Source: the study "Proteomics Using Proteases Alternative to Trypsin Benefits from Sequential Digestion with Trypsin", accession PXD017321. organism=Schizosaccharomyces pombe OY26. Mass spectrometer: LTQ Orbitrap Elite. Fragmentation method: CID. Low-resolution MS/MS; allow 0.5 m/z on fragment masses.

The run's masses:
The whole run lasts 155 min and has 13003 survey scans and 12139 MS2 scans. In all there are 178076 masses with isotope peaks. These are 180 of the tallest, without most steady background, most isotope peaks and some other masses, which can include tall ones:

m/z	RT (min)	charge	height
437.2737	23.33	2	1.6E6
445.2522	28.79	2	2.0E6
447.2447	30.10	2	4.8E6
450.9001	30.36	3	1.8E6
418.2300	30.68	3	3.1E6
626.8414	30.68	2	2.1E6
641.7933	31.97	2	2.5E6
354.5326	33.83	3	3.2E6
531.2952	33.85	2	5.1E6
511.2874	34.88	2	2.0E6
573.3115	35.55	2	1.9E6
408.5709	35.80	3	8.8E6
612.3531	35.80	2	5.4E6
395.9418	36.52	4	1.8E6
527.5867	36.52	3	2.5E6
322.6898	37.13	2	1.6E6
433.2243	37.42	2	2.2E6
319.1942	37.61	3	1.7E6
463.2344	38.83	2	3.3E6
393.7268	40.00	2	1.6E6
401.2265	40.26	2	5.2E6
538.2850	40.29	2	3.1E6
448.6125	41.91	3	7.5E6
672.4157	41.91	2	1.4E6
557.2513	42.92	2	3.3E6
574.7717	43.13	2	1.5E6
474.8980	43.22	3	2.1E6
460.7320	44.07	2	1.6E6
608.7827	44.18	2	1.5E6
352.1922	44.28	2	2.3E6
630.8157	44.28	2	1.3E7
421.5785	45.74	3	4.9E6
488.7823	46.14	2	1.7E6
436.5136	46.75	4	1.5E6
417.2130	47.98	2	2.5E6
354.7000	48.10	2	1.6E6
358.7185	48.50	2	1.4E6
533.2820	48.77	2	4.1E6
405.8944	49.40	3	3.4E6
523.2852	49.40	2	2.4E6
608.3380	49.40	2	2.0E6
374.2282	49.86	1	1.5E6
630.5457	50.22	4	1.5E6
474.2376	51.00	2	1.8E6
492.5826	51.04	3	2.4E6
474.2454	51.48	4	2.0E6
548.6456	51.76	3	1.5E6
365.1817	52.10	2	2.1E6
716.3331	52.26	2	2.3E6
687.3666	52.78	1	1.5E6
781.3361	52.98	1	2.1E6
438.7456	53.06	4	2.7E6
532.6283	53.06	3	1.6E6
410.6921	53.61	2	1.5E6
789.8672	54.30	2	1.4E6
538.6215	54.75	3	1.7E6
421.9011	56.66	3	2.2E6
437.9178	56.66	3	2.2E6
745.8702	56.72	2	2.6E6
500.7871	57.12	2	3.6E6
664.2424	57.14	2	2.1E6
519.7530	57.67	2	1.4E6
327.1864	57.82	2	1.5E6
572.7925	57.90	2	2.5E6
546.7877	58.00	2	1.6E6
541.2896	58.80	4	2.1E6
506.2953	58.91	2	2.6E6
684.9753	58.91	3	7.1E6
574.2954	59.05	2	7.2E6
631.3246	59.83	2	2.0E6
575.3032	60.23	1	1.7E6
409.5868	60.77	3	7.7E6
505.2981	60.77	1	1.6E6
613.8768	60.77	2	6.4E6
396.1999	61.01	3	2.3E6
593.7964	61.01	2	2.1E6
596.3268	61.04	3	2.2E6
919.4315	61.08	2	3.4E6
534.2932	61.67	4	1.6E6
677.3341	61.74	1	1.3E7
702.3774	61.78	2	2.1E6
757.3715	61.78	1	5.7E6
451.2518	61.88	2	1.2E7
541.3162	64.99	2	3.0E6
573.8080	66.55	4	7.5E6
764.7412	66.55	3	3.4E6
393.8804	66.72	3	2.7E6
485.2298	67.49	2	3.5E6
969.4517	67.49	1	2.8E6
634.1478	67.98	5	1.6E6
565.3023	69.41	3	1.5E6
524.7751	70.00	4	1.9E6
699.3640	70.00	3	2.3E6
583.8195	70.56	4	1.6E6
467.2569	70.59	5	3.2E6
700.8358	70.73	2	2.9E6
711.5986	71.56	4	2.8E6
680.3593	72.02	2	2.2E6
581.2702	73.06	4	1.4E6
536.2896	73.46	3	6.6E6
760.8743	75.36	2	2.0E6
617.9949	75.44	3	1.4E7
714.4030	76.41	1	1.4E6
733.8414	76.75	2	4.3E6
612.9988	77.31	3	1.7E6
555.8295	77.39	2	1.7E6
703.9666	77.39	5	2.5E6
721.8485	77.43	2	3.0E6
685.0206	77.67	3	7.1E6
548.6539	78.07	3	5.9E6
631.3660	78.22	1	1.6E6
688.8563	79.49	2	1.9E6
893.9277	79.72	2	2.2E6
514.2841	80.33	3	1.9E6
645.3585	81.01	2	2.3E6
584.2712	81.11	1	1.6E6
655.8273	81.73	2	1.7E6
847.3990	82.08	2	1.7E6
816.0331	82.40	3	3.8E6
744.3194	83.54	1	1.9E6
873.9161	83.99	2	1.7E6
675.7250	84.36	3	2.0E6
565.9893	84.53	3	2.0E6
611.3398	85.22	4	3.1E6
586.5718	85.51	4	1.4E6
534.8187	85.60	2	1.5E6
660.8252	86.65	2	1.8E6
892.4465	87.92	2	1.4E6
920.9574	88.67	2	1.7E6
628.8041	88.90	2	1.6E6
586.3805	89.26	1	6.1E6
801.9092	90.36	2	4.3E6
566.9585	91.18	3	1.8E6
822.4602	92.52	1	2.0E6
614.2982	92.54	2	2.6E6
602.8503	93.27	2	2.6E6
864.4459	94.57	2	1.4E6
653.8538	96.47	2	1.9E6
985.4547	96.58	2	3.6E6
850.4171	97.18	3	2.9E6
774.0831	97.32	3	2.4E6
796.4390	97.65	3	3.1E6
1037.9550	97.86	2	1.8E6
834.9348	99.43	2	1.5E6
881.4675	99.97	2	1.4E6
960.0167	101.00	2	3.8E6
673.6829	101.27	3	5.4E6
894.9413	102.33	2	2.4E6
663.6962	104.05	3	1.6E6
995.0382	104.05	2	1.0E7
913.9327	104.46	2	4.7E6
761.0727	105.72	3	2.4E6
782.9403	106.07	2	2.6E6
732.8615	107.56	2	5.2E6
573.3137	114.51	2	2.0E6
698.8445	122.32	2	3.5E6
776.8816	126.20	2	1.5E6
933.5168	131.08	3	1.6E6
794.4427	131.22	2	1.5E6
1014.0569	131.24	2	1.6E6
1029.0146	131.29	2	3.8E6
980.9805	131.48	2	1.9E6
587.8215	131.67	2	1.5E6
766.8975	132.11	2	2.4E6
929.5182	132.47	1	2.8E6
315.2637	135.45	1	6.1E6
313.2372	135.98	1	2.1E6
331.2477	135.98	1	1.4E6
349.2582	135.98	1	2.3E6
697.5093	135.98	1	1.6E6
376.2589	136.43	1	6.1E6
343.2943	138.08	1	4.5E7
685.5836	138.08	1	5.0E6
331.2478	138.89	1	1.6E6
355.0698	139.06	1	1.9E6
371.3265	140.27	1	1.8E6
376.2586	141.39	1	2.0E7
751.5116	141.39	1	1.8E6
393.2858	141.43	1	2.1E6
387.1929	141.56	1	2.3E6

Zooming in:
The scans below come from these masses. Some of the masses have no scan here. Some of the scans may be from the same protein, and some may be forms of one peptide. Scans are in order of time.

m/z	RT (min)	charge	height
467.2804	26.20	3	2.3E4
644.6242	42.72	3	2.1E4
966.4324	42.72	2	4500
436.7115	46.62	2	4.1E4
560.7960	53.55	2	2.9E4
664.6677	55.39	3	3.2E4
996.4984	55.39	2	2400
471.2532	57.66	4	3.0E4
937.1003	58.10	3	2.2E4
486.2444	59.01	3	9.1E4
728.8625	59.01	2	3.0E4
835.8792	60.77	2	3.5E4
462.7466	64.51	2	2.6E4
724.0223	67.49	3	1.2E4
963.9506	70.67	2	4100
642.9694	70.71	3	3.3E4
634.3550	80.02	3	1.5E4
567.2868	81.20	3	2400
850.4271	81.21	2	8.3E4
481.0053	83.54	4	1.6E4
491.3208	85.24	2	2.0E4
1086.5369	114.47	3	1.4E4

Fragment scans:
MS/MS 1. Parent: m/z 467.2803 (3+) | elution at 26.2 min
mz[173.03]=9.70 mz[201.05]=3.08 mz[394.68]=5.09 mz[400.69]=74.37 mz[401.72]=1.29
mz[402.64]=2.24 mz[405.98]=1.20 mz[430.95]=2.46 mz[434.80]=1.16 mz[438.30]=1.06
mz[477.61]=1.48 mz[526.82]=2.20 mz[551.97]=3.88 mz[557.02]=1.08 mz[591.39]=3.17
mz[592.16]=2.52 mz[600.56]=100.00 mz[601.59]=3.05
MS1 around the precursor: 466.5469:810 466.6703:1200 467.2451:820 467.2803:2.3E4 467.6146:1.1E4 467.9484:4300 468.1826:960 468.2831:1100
Peptide call: SLPSQKKQKKVE (about even)
Assigned peaks: y10++ (600.56), y10+++ (400.69), a2 (173.03), y9++ (551.97), y10-H2O++ (591.39), b2 (201.05)

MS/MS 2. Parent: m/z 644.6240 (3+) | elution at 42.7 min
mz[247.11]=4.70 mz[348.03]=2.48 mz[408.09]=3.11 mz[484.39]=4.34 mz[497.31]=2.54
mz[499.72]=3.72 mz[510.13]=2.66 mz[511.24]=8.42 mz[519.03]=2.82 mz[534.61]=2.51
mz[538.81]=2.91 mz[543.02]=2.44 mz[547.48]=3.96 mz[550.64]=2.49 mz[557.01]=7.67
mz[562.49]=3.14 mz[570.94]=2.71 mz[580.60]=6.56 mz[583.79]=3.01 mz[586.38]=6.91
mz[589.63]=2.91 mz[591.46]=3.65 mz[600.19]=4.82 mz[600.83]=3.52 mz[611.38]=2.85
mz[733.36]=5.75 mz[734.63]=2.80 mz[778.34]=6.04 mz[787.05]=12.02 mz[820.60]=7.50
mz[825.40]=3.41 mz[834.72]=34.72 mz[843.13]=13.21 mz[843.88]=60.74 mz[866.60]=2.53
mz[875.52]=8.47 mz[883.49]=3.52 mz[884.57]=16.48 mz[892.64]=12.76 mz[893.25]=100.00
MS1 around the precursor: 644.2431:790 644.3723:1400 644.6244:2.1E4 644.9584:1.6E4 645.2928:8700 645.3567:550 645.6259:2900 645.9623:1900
Peptide call: SGSDHPSSQDNSSKASLVE (almost certain)
Assigned peaks: b18++ (893.25), b17-H2O++ (834.72), b16++ (787.05), y8 (820.60), y2 (247.11), b5 (484.39), b9 (883.49), y11++ (589.63)

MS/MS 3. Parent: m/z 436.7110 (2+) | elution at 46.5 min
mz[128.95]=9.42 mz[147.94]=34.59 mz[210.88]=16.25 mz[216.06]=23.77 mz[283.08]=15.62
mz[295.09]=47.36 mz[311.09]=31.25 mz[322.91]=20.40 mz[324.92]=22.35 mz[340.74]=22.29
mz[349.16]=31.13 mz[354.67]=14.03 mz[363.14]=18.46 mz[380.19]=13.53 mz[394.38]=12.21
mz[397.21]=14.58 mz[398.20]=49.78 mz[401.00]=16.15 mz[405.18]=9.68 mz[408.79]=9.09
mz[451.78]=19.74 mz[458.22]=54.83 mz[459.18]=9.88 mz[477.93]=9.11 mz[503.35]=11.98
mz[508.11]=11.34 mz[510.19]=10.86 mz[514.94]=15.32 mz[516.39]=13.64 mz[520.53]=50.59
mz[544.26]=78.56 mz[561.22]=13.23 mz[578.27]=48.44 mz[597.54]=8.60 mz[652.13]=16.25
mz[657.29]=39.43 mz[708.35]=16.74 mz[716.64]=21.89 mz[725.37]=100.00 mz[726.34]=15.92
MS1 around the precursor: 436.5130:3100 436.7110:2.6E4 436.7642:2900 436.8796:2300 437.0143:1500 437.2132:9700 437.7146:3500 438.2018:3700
Peptide call: SKAQYFE (more likely than not)
Assigned peaks: b6 (725.37), y3 (458.22), b4-NH3 (398.20), b5 (578.27), y2 (295.09), y5 (657.29), y1 (147.94), b2 (216.06), b6-NH3 (708.35), b6 isotope (726.34), b4-H2O (397.21), b5-NH3 (561.22), y3 isotope (459.18)

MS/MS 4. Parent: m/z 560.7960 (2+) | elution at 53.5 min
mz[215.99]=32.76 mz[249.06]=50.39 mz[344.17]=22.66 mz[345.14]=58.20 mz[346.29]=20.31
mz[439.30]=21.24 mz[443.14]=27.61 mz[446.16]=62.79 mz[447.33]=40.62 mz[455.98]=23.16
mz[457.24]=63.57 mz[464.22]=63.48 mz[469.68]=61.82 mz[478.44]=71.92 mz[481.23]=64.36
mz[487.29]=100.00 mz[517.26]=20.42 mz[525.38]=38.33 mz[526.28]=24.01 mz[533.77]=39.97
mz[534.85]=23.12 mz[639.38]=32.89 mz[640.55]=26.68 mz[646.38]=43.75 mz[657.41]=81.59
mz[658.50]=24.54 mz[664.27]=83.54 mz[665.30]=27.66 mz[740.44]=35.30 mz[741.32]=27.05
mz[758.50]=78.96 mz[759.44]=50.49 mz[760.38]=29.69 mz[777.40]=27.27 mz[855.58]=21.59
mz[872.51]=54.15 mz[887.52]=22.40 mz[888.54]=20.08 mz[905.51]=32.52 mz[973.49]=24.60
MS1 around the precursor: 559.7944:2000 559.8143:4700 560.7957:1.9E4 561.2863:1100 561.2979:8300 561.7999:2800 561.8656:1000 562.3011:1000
Peptide call: NTKISLTNTE (almost certain)
Assigned peaks: b9++ (487.29), y6 (664.27), b6 (657.41), b7 (758.50), b4 (457.24), y4 (464.22), b8 (872.51), b7 isotope (759.44), y2 (249.06), b7-H2O (740.44), b6-H2O (639.38), b2 (215.99), y8 (905.51), y6 isotope (665.30), y7 (777.40), b9 (973.49), b6 isotope (658.50), b3 (344.17), y8-H2O (887.52), b4-H2O (439.30)

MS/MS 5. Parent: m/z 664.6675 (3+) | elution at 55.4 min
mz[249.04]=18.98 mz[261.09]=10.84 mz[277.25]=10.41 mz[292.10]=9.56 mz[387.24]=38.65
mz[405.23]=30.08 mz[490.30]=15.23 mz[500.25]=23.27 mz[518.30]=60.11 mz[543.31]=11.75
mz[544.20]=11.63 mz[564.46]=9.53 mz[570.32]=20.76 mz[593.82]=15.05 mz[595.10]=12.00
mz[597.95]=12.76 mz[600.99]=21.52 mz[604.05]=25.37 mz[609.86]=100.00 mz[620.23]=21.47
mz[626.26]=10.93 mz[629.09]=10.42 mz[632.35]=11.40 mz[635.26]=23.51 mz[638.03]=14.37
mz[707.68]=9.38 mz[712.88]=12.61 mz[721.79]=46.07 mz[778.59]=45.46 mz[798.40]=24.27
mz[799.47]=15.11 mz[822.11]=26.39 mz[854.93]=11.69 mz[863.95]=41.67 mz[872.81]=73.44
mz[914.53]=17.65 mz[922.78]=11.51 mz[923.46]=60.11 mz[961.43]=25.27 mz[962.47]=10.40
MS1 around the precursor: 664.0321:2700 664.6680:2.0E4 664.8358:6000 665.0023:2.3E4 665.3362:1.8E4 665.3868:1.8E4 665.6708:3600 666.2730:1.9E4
Peptide call: AAAKSDSKLNVDQINSTTE (almost certain)
Assigned peaks: b17++ (872.81), b18++ (923.46), b14++ (721.79), b15++ (778.59), b16++ (822.11), y18++ (961.43), b12++ (600.99), y2 (249.04), y16+++ (593.82), b11++ (543.31)

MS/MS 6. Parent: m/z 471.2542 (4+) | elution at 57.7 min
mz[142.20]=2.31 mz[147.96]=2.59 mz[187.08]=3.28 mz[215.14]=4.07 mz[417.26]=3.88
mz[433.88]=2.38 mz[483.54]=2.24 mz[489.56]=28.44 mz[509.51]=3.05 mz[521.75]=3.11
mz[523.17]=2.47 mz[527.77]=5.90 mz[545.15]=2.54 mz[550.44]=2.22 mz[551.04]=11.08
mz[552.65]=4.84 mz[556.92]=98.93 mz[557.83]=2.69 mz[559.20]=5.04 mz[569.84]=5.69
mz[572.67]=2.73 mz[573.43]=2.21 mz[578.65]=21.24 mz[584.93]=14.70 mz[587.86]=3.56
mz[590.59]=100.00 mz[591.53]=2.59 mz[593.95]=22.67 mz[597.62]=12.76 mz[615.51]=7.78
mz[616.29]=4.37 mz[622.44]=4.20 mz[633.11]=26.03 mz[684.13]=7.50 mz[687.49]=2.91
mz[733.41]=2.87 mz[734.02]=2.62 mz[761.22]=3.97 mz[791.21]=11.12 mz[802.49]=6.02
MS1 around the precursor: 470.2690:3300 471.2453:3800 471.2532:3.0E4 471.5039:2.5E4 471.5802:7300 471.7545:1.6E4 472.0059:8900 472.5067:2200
Peptide call: ITSDVHLVSKDAKVGPSE (almost certain)
Assigned peaks: y17+++ (590.59), y16+++ (556.92), y14+++ (489.56), y15++ (791.21), y12++ (615.51), y13++ (684.13), y8 (802.49), b2 (215.14), b4 (417.26), a2 (187.08), y10++ (509.51), y7 (687.49), y14++ (733.41), y1 (147.96)

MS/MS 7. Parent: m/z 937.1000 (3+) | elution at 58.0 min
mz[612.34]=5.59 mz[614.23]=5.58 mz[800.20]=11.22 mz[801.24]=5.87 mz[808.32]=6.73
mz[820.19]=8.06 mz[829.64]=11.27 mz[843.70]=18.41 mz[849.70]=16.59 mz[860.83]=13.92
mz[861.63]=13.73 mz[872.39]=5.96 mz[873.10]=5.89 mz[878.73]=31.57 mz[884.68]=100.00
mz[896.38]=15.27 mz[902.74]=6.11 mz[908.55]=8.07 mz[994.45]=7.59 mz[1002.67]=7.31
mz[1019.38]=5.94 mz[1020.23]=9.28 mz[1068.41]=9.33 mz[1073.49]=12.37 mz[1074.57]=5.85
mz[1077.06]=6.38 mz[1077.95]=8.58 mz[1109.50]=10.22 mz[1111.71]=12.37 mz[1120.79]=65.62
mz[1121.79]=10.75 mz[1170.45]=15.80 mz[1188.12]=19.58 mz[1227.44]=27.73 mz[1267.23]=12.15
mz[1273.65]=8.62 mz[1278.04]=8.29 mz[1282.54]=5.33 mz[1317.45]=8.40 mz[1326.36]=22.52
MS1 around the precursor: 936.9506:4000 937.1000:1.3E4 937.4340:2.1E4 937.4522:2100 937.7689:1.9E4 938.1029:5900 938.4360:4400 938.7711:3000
Peptide call: not identified

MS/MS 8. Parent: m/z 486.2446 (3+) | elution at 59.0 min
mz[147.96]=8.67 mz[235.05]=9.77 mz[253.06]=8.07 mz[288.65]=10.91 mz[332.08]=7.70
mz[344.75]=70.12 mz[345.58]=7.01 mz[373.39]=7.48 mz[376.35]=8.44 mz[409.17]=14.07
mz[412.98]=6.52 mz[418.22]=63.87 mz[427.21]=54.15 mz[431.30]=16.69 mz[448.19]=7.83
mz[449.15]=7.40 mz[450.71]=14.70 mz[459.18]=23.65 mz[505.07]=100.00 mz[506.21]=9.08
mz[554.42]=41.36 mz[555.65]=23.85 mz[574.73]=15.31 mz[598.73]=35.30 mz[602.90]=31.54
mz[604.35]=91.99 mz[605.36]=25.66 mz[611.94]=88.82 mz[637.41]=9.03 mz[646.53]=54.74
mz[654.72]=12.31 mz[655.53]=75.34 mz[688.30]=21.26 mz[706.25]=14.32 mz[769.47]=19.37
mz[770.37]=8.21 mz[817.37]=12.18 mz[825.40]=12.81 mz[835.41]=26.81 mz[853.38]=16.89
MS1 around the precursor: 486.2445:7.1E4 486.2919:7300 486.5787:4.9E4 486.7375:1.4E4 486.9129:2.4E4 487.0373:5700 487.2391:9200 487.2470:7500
Peptide call: RQYGVFTRVDSE (almost certain)
Assigned peaks: b5 (604.35), b10++ (611.94), b11++ (655.53), b11-H2O++ (646.53), y7++ or b7++ (427.21), b9++ (554.42), b10-H2O++ (602.90), y7-H2O or b7-NH3 (835.41), y7 (853.38), y6 (706.25), y2 (235.05), y1 (147.96), b6++ (376.35), b4++ (253.06), b3 (448.19), y3-H2O (332.08)

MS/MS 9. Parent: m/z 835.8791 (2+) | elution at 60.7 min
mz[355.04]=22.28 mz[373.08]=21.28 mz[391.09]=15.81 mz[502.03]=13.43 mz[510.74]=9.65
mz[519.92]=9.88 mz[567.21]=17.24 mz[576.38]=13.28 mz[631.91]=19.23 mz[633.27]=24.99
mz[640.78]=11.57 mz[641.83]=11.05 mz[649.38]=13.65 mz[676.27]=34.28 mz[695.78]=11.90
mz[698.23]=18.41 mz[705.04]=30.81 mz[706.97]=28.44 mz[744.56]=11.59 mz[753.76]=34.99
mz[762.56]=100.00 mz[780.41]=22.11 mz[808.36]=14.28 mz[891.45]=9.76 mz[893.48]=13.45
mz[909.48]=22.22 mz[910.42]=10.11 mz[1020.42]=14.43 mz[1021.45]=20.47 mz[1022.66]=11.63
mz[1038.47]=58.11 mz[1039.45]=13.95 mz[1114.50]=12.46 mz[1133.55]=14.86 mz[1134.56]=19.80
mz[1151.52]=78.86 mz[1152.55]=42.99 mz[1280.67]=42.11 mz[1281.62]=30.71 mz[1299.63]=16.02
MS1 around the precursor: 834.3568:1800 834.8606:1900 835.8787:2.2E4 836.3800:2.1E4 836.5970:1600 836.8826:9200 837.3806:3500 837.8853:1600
Peptide call: [Acetyl]-TDIGKHNTEIEQDE (almost certain)
Assigned peaks: b13++ (762.56), b10 (1151.52), b9 (1038.47), b10 isotope (1152.55), b11 (1280.67), b6-H2O (676.27), b12++ (705.04), b11 isotope (1281.62), y12++ (706.97), y5 (633.27), b8 (909.48), a7 (780.41), y3-H2O (373.08), b9-NH3 (1021.45), b10-NH3 (1134.56), y11 (1299.63), y3 (391.09), b10-H2O (1133.55), b9-H2O (1020.42), b7 (808.36), b9 isotope (1039.45), b10++ (576.38), y9 (1114.50), b11++ (640.78), b8 isotope (910.42), b9++ (519.92), b8-H2O (891.45)

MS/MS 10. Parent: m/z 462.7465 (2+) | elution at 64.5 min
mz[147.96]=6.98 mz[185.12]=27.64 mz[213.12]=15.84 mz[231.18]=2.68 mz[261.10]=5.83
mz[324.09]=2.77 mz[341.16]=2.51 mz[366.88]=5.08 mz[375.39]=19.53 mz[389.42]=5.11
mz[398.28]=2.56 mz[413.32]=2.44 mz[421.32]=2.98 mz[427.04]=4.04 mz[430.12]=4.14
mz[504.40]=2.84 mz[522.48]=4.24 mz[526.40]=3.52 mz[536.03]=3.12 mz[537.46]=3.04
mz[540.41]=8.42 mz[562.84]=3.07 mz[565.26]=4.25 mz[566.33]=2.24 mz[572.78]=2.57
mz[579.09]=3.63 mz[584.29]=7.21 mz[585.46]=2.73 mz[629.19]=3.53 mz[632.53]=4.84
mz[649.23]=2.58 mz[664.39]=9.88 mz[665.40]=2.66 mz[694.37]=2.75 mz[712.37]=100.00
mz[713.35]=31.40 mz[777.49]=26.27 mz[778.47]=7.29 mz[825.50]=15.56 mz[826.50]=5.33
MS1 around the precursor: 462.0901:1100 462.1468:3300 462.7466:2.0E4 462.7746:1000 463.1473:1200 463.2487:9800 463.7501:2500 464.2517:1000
Peptide call: VLKYC[Carbamidomethyl]LE (almost certain)
Assigned peaks: y5 (712.37), y5 isotope (713.35), a2 (185.12), b6 (777.49), b2 (213.12), y6 (825.50), b5 (664.39), b6 isotope (778.47), y4 (584.29), y1 (147.96), y2 (261.10), y6 isotope (826.50), y3 (421.32), b4 (504.40), y5-H2O (694.37), y4 isotope (585.46), b5 isotope (665.40), b3 (341.16), y6++ (413.32)

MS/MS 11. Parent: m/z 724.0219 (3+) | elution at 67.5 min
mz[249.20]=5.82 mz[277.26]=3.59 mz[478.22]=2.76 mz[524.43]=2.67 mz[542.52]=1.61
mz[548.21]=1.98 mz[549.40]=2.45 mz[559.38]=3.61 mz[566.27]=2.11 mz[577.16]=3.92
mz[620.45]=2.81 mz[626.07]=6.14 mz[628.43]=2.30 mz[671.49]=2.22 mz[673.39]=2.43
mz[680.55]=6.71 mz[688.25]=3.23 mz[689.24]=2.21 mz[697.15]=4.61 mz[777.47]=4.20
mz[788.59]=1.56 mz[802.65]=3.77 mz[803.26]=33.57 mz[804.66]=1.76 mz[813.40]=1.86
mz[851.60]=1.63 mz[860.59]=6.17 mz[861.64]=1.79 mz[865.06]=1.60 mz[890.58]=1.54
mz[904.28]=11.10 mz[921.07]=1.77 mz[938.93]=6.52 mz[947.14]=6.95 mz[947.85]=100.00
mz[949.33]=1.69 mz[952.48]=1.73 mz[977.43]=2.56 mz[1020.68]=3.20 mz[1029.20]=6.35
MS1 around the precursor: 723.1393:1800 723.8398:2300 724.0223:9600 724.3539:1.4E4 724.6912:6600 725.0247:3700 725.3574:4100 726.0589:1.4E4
Peptide call: LYSSDPDTSVKSITNKATNE (highly likely)
Assigned peaks: y18++ (947.85), y15++ (803.26), y17++ (904.28), y19++ (1029.20), a2 (249.20), y13++ (697.15), y7 (777.47), b2 (277.26), b10-H2O++ (524.43), y9 (977.43), b5 (566.27)

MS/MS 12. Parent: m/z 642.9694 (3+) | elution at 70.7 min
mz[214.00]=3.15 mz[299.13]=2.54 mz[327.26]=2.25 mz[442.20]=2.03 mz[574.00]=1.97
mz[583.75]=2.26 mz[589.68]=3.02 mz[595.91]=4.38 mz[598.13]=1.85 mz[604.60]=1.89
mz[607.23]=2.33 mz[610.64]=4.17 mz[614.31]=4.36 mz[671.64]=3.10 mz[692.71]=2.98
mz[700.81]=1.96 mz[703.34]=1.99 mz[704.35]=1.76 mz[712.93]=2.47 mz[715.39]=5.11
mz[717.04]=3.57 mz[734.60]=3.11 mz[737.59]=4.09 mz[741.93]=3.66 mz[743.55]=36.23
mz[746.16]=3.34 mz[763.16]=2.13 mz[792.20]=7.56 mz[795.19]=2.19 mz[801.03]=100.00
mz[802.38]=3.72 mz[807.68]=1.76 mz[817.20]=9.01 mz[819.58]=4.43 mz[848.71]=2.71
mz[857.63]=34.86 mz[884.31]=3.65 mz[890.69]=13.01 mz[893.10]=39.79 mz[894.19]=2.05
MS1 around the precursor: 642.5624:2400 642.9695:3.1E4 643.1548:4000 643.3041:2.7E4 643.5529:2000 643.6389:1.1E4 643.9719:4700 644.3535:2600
Peptide call: AAALDGSNPDHARQDLFE (almost certain)
Assigned peaks: y14++ (801.03), y16++ (893.10), y13++ (743.55), y15++ (857.63), b17++ (890.69), b16++ (817.20), y10++ (614.31), b3 (214.00), b4 (327.26), b5 (442.20)

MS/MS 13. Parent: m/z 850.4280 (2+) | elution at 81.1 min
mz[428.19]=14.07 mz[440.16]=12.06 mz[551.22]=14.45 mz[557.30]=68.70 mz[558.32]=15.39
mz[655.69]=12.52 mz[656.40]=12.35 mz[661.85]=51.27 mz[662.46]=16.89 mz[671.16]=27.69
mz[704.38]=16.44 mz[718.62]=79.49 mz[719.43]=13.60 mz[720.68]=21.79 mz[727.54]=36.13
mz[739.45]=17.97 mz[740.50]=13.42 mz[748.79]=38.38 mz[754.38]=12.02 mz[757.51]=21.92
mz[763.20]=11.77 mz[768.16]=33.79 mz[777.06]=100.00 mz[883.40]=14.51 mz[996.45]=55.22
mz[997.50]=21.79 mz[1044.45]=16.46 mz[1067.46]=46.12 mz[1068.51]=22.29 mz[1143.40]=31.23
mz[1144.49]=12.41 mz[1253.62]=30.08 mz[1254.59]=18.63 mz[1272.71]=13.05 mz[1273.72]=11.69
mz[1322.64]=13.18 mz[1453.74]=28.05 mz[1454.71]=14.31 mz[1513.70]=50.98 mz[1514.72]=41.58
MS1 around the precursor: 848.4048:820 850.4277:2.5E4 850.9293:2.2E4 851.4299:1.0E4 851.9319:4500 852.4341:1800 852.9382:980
Peptide call: SRAIEPDNIAGESIVE (almost certain)
Assigned peaks: b15++ (777.06), b5 (557.30), b9 (996.45), b10 (1067.46), b14++ (727.54), y11 (1143.40), b12 (1253.62), b14 (1453.74), b10 isotope (1068.51), b9 isotope (997.50), y7 (704.38), b8 (883.40), b14 isotope (1454.71), b4 (428.19), b13-H2O (1322.64), y12 (1272.71), y11 isotope (1144.49), y12 isotope (1273.72)

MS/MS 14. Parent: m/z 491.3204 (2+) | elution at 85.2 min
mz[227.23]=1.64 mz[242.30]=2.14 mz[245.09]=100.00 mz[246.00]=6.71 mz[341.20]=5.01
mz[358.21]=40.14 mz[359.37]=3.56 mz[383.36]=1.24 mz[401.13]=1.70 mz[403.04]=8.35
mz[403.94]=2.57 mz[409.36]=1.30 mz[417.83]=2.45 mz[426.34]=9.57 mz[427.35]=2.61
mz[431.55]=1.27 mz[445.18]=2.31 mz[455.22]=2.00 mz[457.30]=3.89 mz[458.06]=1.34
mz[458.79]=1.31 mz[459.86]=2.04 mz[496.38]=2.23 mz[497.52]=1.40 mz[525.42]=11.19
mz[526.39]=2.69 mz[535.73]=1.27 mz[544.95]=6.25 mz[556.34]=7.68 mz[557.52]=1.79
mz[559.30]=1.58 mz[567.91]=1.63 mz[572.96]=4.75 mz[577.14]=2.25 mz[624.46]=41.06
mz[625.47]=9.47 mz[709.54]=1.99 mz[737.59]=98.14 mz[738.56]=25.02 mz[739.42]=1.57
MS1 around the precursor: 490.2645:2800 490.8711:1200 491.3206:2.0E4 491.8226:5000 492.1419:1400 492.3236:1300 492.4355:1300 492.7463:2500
Peptide call: LKAIVVIPE (almost certain)
Assigned peaks: y2 (245.09), b7 (737.59), b6 (624.46), y3 (358.21), b7 isotope (738.56), b5 (525.42), b4 (426.34), b6 isotope (625.47), y5 (556.34), y3-NH3 (341.20), y4 (457.30), y3 isotope (359.37), b5 isotope (526.39), b4 isotope (427.35), b2 (242.30), y5 isotope (557.52)

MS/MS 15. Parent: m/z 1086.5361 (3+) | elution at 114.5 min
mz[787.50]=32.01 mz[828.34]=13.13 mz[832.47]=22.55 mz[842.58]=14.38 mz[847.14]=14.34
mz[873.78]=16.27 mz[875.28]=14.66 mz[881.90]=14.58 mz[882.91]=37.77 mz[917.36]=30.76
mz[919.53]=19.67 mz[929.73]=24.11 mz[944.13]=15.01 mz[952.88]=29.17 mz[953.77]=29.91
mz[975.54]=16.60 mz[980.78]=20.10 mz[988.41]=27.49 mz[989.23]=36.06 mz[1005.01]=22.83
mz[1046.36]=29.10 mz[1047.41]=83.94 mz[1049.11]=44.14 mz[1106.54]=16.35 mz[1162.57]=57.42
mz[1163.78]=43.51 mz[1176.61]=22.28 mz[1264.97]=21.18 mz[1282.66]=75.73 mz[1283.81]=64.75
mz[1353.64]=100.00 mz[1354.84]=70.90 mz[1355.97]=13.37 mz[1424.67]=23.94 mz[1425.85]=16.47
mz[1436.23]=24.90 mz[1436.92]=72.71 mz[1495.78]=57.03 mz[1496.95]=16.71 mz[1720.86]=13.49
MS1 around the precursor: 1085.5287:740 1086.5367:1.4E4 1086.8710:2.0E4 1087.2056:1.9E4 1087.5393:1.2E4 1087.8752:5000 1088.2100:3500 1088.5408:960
Peptide call: GTEQTKAFLADPSAFVVAAAPAAAAGGEAEAPAAE (highly likely)
Assigned peaks: y16 (1353.64), b10 (1047.41), y15 (1282.66), y15 isotope (1283.81), b11 (1162.57), y18 (1495.78), y8 (787.50), b18++ (917.36), b19++ (952.88), b20++ (988.41), b31++ (1436.23), y17 (1424.67), b16++ (832.47), y18 isotope (1496.95), y17 isotope (1425.85), b19-H2O++ (944.13), b17++ (881.90)

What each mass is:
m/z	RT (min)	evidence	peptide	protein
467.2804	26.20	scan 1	SLPSQKKQKKVE (uncertain)	SPAC8F11.04, if the peptide is right
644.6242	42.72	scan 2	SGSDHPSSQDNSSKASLVE	SPCC23B6.04c
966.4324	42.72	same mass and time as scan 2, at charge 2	SGSDHPSSQDNSSKASLVE	SPCC23B6.04c
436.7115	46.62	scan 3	SKAQYFE (uncertain)	rpp0, if the peptide is right
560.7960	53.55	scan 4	NTKISLTNTE	SPCC23B6.04c
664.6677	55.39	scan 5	AAAKSDSKLNVDQINSTTE	SPCC23B6.04c
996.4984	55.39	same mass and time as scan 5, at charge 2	AAAKSDSKLNVDQINSTTE	SPCC23B6.04c
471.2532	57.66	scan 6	ITSDVHLVSKDAKVGPSE	rpp0
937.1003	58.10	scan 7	unassigned	-
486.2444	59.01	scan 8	RQYGVFTRVDSE	cta1
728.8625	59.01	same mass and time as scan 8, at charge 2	RQYGVFTRVDSE	cta1
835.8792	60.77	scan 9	[Acetyl]-TDIGKHNTEIEQDE	SPAC644.13c
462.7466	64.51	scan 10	VLKYC[Carbamidomethyl]LE	SPCC23B6.04c
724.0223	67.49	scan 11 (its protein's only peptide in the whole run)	LYSSDPDTSVKSITNKATNE	dnm1 (rests on one peptide)
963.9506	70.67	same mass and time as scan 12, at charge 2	AAALDGSNPDHARQDLFE	cta1
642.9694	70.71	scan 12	AAALDGSNPDHARQDLFE	cta1
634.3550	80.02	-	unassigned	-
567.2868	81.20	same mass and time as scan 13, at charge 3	SRAIEPDNIAGESIVE	SPAC644.13c
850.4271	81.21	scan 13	SRAIEPDNIAGESIVE	SPAC644.13c
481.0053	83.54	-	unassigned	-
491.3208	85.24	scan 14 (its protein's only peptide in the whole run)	LKAIVVIPE	thr1 (rests on one peptide)
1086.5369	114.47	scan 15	GTEQTKAFLADPSAFVVAAAPAAAAGGEAEAPAAE	rpp0

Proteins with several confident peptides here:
- Scans 2, 4, 5 and 10: 4 peptides of CRAL-TRIO domain-containing protein C23B6.04c (SPCC23B6.04c, Q9UU99). These scans cover residues 179-197, 254-263, 394-412 and 603-609 of its 1008 residues.
- Scans 6 and 15: 2 peptides of Large ribosomal subunit protein uL10 (rpp0, O74864). These scans cover residues 152-169 and 259-293 of its 312 residues. Scan 3 may belong here too.
- Scans 8 and 12: 2 peptides of Catalase (cta1, P55306). These scans cover residues 236-253 and 465-476 of its 512 residues.
- Scans 9 and 13: 2 peptides of Protein YIP4 (SPAC644.13c, Q9P6P8). These scans cover residues 2-15 and 33-48 of its 225 residues.